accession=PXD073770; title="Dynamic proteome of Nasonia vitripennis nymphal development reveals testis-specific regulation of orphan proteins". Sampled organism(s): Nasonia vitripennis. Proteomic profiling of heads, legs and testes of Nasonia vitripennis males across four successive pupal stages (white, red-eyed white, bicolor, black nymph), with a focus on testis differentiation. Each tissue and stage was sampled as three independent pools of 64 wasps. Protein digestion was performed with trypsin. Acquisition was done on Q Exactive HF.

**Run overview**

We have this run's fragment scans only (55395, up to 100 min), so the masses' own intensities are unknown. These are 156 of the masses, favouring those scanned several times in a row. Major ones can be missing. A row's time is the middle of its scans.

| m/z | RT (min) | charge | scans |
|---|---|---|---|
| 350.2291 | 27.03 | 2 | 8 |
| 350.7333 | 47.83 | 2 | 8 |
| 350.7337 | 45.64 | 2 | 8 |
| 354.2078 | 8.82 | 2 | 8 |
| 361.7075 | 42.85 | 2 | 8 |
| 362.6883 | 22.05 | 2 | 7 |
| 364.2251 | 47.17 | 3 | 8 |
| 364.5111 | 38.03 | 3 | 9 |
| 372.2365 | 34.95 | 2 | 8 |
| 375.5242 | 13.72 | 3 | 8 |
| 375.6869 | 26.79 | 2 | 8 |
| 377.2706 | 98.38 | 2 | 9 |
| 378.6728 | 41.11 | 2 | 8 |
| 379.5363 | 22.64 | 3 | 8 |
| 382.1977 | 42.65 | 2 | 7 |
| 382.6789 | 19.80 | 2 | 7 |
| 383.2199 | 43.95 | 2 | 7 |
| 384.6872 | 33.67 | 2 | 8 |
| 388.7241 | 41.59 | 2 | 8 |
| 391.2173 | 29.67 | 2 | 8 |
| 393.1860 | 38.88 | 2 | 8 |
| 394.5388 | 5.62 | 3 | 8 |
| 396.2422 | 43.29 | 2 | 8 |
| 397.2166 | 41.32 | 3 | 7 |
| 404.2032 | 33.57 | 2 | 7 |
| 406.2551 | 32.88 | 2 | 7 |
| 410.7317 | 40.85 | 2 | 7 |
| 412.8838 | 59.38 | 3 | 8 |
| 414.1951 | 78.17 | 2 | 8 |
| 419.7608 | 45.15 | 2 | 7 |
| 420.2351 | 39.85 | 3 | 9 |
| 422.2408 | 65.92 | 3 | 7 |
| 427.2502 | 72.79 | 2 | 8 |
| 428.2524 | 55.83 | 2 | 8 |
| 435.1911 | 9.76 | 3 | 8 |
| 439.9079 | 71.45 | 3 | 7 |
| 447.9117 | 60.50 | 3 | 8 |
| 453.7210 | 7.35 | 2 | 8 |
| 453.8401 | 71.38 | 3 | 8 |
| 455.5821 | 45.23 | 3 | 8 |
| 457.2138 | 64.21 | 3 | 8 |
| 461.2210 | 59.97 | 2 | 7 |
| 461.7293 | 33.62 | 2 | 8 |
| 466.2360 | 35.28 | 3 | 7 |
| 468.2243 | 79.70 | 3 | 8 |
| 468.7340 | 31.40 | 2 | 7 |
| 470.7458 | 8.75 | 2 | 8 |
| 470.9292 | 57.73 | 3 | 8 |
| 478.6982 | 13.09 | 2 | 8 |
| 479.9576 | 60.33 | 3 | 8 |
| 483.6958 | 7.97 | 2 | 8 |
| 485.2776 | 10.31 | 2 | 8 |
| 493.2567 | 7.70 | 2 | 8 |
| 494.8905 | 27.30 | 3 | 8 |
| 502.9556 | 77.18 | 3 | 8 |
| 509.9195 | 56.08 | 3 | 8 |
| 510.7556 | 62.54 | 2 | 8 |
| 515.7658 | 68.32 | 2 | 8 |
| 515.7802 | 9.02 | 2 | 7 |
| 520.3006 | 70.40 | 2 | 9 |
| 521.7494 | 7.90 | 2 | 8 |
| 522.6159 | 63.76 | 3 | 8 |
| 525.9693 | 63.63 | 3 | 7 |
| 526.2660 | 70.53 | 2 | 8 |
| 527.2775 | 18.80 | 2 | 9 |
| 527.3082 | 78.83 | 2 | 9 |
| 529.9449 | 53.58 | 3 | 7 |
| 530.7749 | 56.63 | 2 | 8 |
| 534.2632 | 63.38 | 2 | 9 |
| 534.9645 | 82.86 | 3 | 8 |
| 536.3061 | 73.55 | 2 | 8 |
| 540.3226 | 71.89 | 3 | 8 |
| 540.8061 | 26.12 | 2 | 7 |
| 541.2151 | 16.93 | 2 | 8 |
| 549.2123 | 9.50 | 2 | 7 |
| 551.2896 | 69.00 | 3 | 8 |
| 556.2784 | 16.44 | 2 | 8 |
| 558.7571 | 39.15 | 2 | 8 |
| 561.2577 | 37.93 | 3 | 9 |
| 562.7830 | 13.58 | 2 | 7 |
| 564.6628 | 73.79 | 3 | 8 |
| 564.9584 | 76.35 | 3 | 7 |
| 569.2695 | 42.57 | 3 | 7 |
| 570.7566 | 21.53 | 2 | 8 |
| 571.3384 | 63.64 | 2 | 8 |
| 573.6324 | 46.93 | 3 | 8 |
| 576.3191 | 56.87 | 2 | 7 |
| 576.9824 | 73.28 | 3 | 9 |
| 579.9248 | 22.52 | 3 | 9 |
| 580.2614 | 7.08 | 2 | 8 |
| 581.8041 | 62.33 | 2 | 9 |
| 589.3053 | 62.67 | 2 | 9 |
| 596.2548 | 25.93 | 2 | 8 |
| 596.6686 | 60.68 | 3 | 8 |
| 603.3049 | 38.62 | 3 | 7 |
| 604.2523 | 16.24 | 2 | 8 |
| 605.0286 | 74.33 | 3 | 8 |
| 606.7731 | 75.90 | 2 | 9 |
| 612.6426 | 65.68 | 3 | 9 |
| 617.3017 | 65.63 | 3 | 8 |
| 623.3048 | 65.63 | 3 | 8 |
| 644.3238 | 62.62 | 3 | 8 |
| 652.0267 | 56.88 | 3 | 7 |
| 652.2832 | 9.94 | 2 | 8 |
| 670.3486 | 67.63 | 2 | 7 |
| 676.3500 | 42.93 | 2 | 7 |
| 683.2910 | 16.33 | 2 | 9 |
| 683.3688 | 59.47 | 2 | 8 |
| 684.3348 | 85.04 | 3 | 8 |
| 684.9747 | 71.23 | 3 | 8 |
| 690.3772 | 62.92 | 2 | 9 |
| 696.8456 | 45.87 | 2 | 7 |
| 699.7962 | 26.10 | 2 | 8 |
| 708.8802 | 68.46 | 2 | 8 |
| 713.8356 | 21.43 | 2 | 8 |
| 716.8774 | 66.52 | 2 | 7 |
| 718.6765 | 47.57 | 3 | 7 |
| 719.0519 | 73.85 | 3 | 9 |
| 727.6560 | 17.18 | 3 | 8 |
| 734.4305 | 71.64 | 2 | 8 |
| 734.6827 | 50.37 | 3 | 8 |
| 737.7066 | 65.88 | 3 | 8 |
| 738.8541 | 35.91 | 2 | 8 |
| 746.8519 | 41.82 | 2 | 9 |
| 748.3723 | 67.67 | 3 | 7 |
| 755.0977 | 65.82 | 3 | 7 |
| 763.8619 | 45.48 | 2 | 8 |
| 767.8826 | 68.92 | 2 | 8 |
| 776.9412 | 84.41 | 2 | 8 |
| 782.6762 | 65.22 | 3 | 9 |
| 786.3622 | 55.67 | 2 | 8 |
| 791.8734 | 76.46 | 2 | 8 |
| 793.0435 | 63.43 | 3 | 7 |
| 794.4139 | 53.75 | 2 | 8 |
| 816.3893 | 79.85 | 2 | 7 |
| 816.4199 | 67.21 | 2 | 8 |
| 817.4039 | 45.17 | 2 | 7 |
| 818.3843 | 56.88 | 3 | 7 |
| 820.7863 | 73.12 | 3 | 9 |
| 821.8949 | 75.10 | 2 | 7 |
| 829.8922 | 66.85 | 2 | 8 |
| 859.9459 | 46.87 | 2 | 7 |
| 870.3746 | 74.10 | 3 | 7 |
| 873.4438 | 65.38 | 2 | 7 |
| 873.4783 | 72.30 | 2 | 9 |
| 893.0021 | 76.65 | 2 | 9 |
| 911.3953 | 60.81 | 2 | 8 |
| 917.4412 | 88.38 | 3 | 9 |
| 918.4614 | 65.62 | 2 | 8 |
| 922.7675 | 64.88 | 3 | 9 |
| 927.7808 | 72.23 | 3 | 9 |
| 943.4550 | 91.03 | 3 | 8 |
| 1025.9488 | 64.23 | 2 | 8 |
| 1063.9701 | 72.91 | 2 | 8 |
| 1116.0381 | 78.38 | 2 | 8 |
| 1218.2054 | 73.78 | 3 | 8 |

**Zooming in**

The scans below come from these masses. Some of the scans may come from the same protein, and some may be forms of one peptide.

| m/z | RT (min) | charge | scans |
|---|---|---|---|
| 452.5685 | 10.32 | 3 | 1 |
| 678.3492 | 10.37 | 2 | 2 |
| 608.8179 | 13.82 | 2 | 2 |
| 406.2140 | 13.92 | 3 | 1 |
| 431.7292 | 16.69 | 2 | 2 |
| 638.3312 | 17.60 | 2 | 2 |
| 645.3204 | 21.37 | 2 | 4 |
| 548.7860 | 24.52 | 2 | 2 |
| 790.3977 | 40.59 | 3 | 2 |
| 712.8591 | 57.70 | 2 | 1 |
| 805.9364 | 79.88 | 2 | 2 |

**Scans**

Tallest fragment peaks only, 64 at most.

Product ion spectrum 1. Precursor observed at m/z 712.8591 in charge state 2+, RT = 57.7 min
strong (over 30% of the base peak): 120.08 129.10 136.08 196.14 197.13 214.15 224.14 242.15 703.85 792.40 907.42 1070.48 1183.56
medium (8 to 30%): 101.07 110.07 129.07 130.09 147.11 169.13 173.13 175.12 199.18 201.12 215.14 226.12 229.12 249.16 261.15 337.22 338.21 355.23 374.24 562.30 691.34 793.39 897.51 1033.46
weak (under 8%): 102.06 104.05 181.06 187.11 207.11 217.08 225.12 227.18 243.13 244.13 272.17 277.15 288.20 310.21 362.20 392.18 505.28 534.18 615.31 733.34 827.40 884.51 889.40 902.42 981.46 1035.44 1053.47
Fragment annotation: 214.15 (a2) | 129.10 (y1-H2O) | 136.08 (Imm-Y) | 1070.48 (y9) | 242.15 (b2) | 1183.56 (y10) | 907.42 (y8) | 703.85 (prec-H2O++) | 224.14 (b2-H2O) | 261.15 (y2) | 147.11 (y1) | 562.30 (y5) | 374.24 (y3) | 338.21 (b3-NH3) | 337.22 (b3-H2O) | 130.09 (y1-NH3) | 355.23 (b3) | 691.34 (y6) | 249.16 (int. IY-CO) | 101.07 (a1) | 199.18 (int. II-CO) | 1033.46 (b9-H2O) | 615.31 (b5-H2O) | 225.12 (b2-NH3) | 902.42 (b8-H2O) | 244.13 (y2-NH3) | 217.08 (int. DT) | 505.28 (y4) | 227.18 (int. II) | 102.06 (Imm-E) | 104.05 (Imm-M) | 392.18 (int. IYD) | 277.15 (int. IY)
Match: QIIYDTEGMLNK
Assignment confidence: 99%
Source protein: Kinectin (A0A7M7LV56)

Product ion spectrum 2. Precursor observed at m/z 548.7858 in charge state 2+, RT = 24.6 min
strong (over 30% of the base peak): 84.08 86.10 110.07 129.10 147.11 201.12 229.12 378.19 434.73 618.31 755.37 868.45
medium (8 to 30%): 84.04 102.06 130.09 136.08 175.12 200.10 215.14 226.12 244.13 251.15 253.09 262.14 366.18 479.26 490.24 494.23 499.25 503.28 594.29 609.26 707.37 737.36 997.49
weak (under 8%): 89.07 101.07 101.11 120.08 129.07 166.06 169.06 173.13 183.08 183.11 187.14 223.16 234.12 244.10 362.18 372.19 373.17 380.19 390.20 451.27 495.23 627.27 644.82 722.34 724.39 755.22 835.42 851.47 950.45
Fragment annotation: 229.12 (b2) | 378.19 (y6++) | 755.37 (y6) | 201.12 (a2) | 434.73 (y7++) | 129.10 (y1-H2O) | 618.31 (y5) | 86.10 (Imm-L/I) | 147.11 (y1) | 110.07 (Imm-H) | 868.45 (y7) | 84.08 (Imm-K-NH3) | 490.24 (y8-H2O++) | 262.14 (y2) | 503.28 (y4) | 499.25 (y8++) | 130.09 (y1-NH3) | 594.29 (b5) | 479.26 (b4) | 251.15 (int. IH) | 366.18 (int. IHD) | 102.06 (Imm-E) | 253.09 (int. HD) | 997.49 (y8) | 707.37 (b6) | 244.13 (y2-H2O) | 494.23 (int. HDLQ) | 84.04 (Imm-E-H2O) | 737.36 (y6-H2O) | 390.20 (y3) | 373.17 (y3-NH3) | 101.07 (Imm-Q) | 950.45 (b8) | 835.42 (b7) | 451.27 (a4) | 362.18 (int. EIH-H2O) | 372.19 (y3-H2O) | 380.19 (int. EIH) | 101.11 (Imm-K) | 223.16 (int. IH-CO)
Match: VEIHDLQDK
Assignment confidence: 99%
Source protein: Kinectin (A0A7M7LV56)

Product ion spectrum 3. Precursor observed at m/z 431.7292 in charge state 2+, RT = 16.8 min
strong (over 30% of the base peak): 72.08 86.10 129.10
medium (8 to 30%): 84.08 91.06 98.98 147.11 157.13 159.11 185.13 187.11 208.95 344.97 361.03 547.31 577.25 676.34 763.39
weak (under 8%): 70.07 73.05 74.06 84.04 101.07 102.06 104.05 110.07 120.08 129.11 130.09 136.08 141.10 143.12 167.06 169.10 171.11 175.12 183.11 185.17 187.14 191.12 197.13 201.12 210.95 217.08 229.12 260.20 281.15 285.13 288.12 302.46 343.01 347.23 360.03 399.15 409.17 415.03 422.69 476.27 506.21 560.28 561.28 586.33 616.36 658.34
Fragment annotation: 72.08 (Imm-V) | 86.10 (Imm-L/I) | 129.10 (y1-H2O) | 159.11 (a2) | 147.11 (y1) | 187.11 (b2) | 84.08 (Imm-K-NH3) | 676.34 (y6) | 763.39 (y7) | 547.31 (y5) | 102.06 (Imm-E) | 130.09 (y1-NH3) | 201.12 (int. SL) | 347.23 (y3) | 260.20 (y2) | 169.10 (b2-H2O) | 217.08 (int. SE) | 476.27 (y4) | 84.04 (Imm-E-H2O) | 183.11 (int. SL-H2O) | 658.34 (y6-H2O) | 288.12 (int. SEA)
Match: VSEAESLK
Assignment confidence: 99%
Source protein: Kinectin (A0A7M7LV56)

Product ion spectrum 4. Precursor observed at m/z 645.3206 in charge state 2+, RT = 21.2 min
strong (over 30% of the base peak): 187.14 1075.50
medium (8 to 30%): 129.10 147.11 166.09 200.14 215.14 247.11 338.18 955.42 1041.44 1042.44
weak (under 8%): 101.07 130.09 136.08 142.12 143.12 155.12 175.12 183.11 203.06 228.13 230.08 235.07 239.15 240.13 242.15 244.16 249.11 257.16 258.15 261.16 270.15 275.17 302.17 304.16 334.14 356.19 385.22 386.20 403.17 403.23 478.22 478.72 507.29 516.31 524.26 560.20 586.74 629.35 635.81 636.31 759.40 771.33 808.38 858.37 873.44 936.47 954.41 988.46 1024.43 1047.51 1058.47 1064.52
Fragment annotation: 187.14 (a2) | 1075.50 (y9) | 215.14 (b2) | 129.10 (y1-H2O) | 147.11 (y1) | 101.07 (Imm-Q) | 516.31 (y4) | 403.23 (y3) | 386.20 (y3-NH3) | 873.44 (y7) | 1058.47 (y9-NH3) | 258.15 (y2-NH3) | 988.46 (y8) | 385.22 (y3-H2O) | 130.09 (y1-NH3) | 257.16 (y2-H2O) | 275.17 (y2) | 759.40 (y6) | 636.31 (prec-H2O++) | 203.06 (int. SD) | 302.17 (b3) | 242.15 (int. LQ)
Match: TISDNNELQQK
Assignment confidence: 99%
Source protein: Kinectin (A0A7M7LV56)

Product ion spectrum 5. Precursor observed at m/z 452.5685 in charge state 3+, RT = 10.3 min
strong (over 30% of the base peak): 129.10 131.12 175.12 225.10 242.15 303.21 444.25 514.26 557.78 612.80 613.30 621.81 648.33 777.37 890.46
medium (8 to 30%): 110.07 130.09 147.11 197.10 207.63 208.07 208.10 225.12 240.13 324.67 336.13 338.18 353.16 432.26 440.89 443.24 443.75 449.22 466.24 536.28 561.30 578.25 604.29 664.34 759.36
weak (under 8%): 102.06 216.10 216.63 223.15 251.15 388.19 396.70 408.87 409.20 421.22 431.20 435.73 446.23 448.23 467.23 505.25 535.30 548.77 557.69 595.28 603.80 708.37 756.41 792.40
Fragment annotation: 557.78 (y9++) | 777.37 (y6) | 613.30 (y10-NH3++) | 890.46 (y7) | 225.10 (int. SH) | 648.33 (y5) | 514.26 (y8++) | 175.12 (y1) | 303.21 (y2) | 612.80 (y10-H2O++) | 242.15 (b2) | 621.81 (y10++) | 110.07 (Imm-H) | 432.26 (y3) | 338.18 (int. SHI) | 225.12 (b2-NH3) | 466.24 (b4) | 324.67 (y5++) | 759.36 (y6-H2O) | 449.22 (b4-NH3) | 197.10 (int. SH-CO) | 207.63 (y3-H2O++) | 353.16 (int. QSH) | 561.30 (y4) | 467.23 (int. SHIE) | 102.06 (Imm-E) | 448.23 (b4-H2O) | 251.15 (int. HI) | 548.77 (y9-H2O++) | 223.15 (int. HI-CO) | 216.10 (int. QS) | 216.63 (y3++) | 708.37 (b6) | 505.25 (y8-H2O++)
Match: LQSHIESEEKR
Assignment confidence: 99%
Source protein: Kinectin (A0A7M7LV56)

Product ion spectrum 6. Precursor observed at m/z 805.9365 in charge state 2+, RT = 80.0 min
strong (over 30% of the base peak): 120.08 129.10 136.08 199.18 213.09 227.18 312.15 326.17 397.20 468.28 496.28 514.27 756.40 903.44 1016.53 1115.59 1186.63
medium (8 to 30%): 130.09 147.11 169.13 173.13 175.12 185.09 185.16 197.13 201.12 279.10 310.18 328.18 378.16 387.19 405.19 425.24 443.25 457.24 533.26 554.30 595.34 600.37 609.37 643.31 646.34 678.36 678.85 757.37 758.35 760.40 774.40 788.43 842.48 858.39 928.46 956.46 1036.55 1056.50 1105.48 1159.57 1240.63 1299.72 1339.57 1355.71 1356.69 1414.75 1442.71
Fragment annotation: 1016.53 (y8) | 1115.59 (y9) | 326.17 (int. PDL) | 1186.63 (y10) | 496.28 (b5) | 903.44 (y7) | 312.15 (b3) | 129.10 (y1-H2O) | 756.40 (y13++) | 468.28 (a5) | 1414.75 (y12) | 169.13 (a2) | 147.11 (y1) | 425.24 (b4) | 774.40 (y6) | 646.34 (y5) | 1299.72 (y11) | 130.09 (y1-NH3) | 197.13 (b2) | 757.37 (y6-NH3) | 533.26 (y4) | 595.34 (b6) | 405.19 (y3) | 387.19 (y3-H2O)
Match: VPDLAVLEQLQEEK
Assignment confidence: 99%
Source protein: Kinectin (A0A7M7LV56)

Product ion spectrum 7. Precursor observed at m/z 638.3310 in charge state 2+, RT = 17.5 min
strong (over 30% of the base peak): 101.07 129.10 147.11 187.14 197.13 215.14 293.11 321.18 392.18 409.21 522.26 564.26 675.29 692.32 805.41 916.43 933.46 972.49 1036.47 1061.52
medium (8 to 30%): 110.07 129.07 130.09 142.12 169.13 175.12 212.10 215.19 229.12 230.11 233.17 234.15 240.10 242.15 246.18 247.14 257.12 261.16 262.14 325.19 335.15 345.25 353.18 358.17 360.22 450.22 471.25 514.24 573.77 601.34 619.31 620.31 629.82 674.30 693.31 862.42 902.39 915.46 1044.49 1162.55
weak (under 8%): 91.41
Fragment annotation: 805.41 (y7) | 933.46 (y8) | 522.26 (y9-H2O++) | 129.10 (y1-H2O) | 692.32 (y6) | 101.07 (Imm-Q) | 564.26 (y5) | 187.14 (a2) | 147.11 (y1) | 321.18 (y3) | 215.14 (b2) | 675.29 (y6-NH3) | 916.43 (y8-NH3) | 197.13 (b2-H2O) | 1061.52 (y9) | 242.15 (int. QL) | 1044.49 (y9-NH3) | 325.19 (b3-H2O) | 257.12 (int. QQ) | 230.11 (int. TQ) | 471.25 (b4) | 450.22 (y4) | 234.15 (y2) | 629.82 (prec-NH3++) | 1162.55 (y10) | 674.30 (y6-H2O) | 358.17 (int. TQQ) | 915.46 (y8-H2O) | 212.10 (int. TQ-H2O) | 130.09 (y1-NH3)
Match: LTQQLQNESSK
Assignment confidence: 99%
Source protein: Kinectin (A0A7M7LV56)

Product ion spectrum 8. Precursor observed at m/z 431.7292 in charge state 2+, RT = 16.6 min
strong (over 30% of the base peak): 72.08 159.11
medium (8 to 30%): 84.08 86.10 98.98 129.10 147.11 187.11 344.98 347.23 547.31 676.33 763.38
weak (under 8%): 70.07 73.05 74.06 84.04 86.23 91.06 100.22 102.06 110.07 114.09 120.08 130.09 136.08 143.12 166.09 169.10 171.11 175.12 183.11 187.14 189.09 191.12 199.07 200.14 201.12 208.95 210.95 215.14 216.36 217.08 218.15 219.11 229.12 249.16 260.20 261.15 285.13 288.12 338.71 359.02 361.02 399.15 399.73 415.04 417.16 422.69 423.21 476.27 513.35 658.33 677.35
The same precursor as scan 3 and at about the same time. Recurring here: scan 3's b2, y1, y2, y3, y4, y5 and y7.
Fragment annotation: 72.08 (Imm-V) | 159.11 (a2) | 129.10 (y1-H2O) | 187.11 (b2) | 86.10 (Imm-L/I) | 84.08 (Imm-K-NH3) | 763.38 (y7) | 147.11 (y1) | 547.31 (y5) | 347.23 (y3) | 102.06 (Imm-E) | 130.09 (y1-NH3) | 201.12 (int. SL) | 217.08 (int. SE) | 476.27 (y4) | 260.20 (y2) | 189.09 (int. SE-CO) | 84.04 (Imm-E-H2O) | 288.12 (int. SEA) | 169.10 (b2-H2O) | 183.11 (int. SL-H2O) | 658.33 (y6-H2O) | 199.07 (int. SE-H2O)
Match: VSEAESLK
Assignment confidence: 99%
Source protein: Kinectin (A0A7M7LV56)

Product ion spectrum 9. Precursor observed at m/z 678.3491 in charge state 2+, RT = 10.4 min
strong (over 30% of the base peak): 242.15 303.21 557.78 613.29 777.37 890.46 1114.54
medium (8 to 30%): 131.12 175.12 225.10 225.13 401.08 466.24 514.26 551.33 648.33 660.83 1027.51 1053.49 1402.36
The same neutral mass as scan 5, in a different charge state and at about the same time. The peaks in common include that scan's b4, y1, y2, y5, y6, y7, y8++ and y9++.
Fragment annotation: 777.37 (y6) | 1114.54 (y9) | 557.78 (y9++) | 890.46 (y7) | 613.29 (y10-NH3++) | 303.21 (y2) | 242.15 (b2) | 648.33 (y5) | 1027.51 (y8) | 175.12 (y1) | 514.26 (y8++) | 1053.49 (b9) | 225.13 (b2-NH3) | 466.24 (b4) | 225.10 (int. SH)
Match: LQSHIESEEKR
Assignment confidence: 99%
Source protein: Kinectin (A0A7M7LV56)

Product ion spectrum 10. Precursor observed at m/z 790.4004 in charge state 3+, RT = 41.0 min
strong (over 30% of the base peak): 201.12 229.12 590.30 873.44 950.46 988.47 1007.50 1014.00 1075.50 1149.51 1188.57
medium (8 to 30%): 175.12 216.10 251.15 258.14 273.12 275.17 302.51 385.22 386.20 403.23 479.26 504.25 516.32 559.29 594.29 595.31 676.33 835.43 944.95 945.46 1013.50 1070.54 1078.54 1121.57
Fragment annotation: 1075.50 (y9) | 229.12 (b2) | 1188.57 (y10) | 873.44 (y7) | 590.30 (b10++) | 950.46 (b8) | 201.12 (a2) | 988.47 (y8) | 835.43 (b7) | 258.14 (y2-NH3) | 1078.54 (b9) | 275.17 (y2) | 251.15 (int. IH) | 944.95 (y16++) | 386.20 (y3-NH3) | 1013.50 (y17++) | 516.32 (y4) | 479.26 (b4) | 594.29 (b5) | 403.23 (y3) | 385.22 (y3-H2O)
Match: VEIHDLQDKTISDNNELQQK at M+2
Assignment confidence: 99%
Source protein: Kinectin (A0A7M7LV56)

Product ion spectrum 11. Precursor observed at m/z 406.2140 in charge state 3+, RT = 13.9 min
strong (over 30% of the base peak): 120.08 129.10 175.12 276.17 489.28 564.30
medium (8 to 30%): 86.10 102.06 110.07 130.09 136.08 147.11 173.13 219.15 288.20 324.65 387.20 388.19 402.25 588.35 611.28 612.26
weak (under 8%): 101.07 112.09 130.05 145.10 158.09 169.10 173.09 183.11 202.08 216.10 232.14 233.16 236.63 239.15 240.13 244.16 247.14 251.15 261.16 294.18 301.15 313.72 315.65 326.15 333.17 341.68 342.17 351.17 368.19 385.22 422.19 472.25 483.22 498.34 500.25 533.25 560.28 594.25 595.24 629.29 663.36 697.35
Fragment annotation: 489.28 (y4) | 120.08 (b2-H2O++) | 175.12 (y1) | 86.10 (Imm-L/I) | 588.35 (y5) | 102.06 (Imm-E) | 402.25 (y3) | 612.26 (b5-NH3) | 611.28 (b5-H2O) | 288.20 (y2) | 158.09 (y1-NH3) | 240.13 (b2-NH3) | 629.29 (b5) | 483.22 (b4-NH3) | 202.08 (int. SN) | 101.07 (a1) | 500.25 (b4) | 472.25 (y4-NH3) | 368.19 (b3-H2O) | 385.22 (y3-NH3) | 112.09 (Imm-R-NH3) | 236.63 (y4-NH3++) | 239.15 (b2-H2O)
Match: QKENEVSNLR
Assignment confidence: 99%
Source protein: Kinectin (A0A7M7LV56)

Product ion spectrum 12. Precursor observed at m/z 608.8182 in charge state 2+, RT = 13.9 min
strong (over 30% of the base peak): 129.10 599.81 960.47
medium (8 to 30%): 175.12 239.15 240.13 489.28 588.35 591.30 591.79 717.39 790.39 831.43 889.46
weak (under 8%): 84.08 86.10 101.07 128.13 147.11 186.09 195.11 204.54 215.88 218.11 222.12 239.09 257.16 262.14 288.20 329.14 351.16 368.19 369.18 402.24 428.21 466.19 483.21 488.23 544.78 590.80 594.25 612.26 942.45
Same neutral mass as scan 11, at another charge and at about the same time. Recurring here: that scan's y1, y2, y3, y4 and y5.
Fragment annotation: 599.81 (prec-H2O++) | 960.47 (y8) | 489.28 (y4) | 239.15 (b2-H2O) | 831.43 (y7) | 588.35 (y5) | 240.13 (b2-NH3) | 717.39 (y6) | 175.12 (y1) | 84.08 (Imm-K-NH3) | 369.18 (b3-NH3) | 544.78 (y9++) | 402.24 (y3) | 942.45 (y8-H2O) | 86.10 (Imm-L/I) | 612.26 (b5-NH3) | 288.20 (y2) | 101.07 (a1) | 368.19 (b3-H2O) | 483.21 (b4-NH3) | 257.16 (b2)
Match: QKENEVSNLR
Assignment confidence: 99%
Source protein: Kinectin (A0A7M7LV56)

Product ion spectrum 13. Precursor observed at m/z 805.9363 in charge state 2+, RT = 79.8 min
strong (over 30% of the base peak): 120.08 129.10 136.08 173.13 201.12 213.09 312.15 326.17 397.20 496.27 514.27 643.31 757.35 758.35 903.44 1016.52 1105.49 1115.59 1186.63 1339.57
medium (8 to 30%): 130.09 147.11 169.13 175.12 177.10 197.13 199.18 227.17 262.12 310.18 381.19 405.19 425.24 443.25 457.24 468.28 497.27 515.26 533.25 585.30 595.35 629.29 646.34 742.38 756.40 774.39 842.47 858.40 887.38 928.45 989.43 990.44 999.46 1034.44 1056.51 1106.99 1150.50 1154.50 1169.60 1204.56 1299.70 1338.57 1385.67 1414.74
The same precursor as scan 6 and at about the same time. Recurring here: scan 6's y6, y7, y8, y9, y10, y11, y12 and y13++.
Fragment annotation: 1016.52 (y8) | 1115.59 (y9) | 496.27 (b5) | 1186.63 (y10) | 129.10 (y1-H2O) | 903.44 (y7) | 326.17 (int. PDL) | 312.15 (b3) | 147.11 (y1) | 1414.74 (y12) | 468.28 (a5) | 774.39 (y6) | 425.24 (b4) | 595.35 (b6) | 756.40 (y13++) | 1299.70 (y11) | 169.13 (a2) | 533.25 (y4) | 646.34 (y5) | 130.09 (y1-NH3) | 197.13 (b2) | 585.30 (y10-NH3++) | 1169.60 (y10-NH3)
Match: VPDLAVLEQLQEEK
Assignment confidence: 99%
Source protein: Kinectin (A0A7M7LV56)
Further peaks fit a co-eluting peptide: LSTDSFFFKGEYMTGDQFYK, 3+, precursor 804.37. Ions: 201.12 (b2) | 310.18 (y2) | 457.24 (y3) | 757.35 (y6) | 858.40 (y7) | 989.43 (y8) | 1338.57 (y11)

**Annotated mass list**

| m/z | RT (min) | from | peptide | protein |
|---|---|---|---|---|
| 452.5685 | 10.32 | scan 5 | LQSHIESEEKR | Kinectin (A0A7M7LV56) |
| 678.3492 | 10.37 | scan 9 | LQSHIESEEKR | Kinectin (A0A7M7LV56) |
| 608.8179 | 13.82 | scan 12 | QKENEVSNLR | Kinectin (A0A7M7LV56) |
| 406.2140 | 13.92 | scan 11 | QKENEVSNLR | Kinectin (A0A7M7LV56) |
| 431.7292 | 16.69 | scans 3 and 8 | VSEAESLK | Kinectin (A0A7M7LV56) |
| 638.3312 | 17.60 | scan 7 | LTQQLQNESSK | Kinectin (A0A7M7LV56) |
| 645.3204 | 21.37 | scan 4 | TISDNNELQQK | Kinectin (A0A7M7LV56) |
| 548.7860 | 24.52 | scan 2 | VEIHDLQDK | Kinectin (A0A7M7LV56) |
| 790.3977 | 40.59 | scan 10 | VEIHDLQDKTISDNNELQQK at M+2 | Kinectin (A0A7M7LV56) |
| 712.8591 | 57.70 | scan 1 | QIIYDTEGMLNK | Kinectin (A0A7M7LV56) |
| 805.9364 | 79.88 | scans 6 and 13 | VPDLAVLEQLQEEK | Kinectin (A0A7M7LV56) |

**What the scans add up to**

- Scans 1, 2, 3, 4, 5, 6, 7, 8, 9, 10, 11, 12 and 13: 9 peptides of Kinectin (A0A7M7LV56). These scans cover residues 966-988, 995-1024, 1032-1039, 1053-1066 and 1069-1079 of its 1233 residues.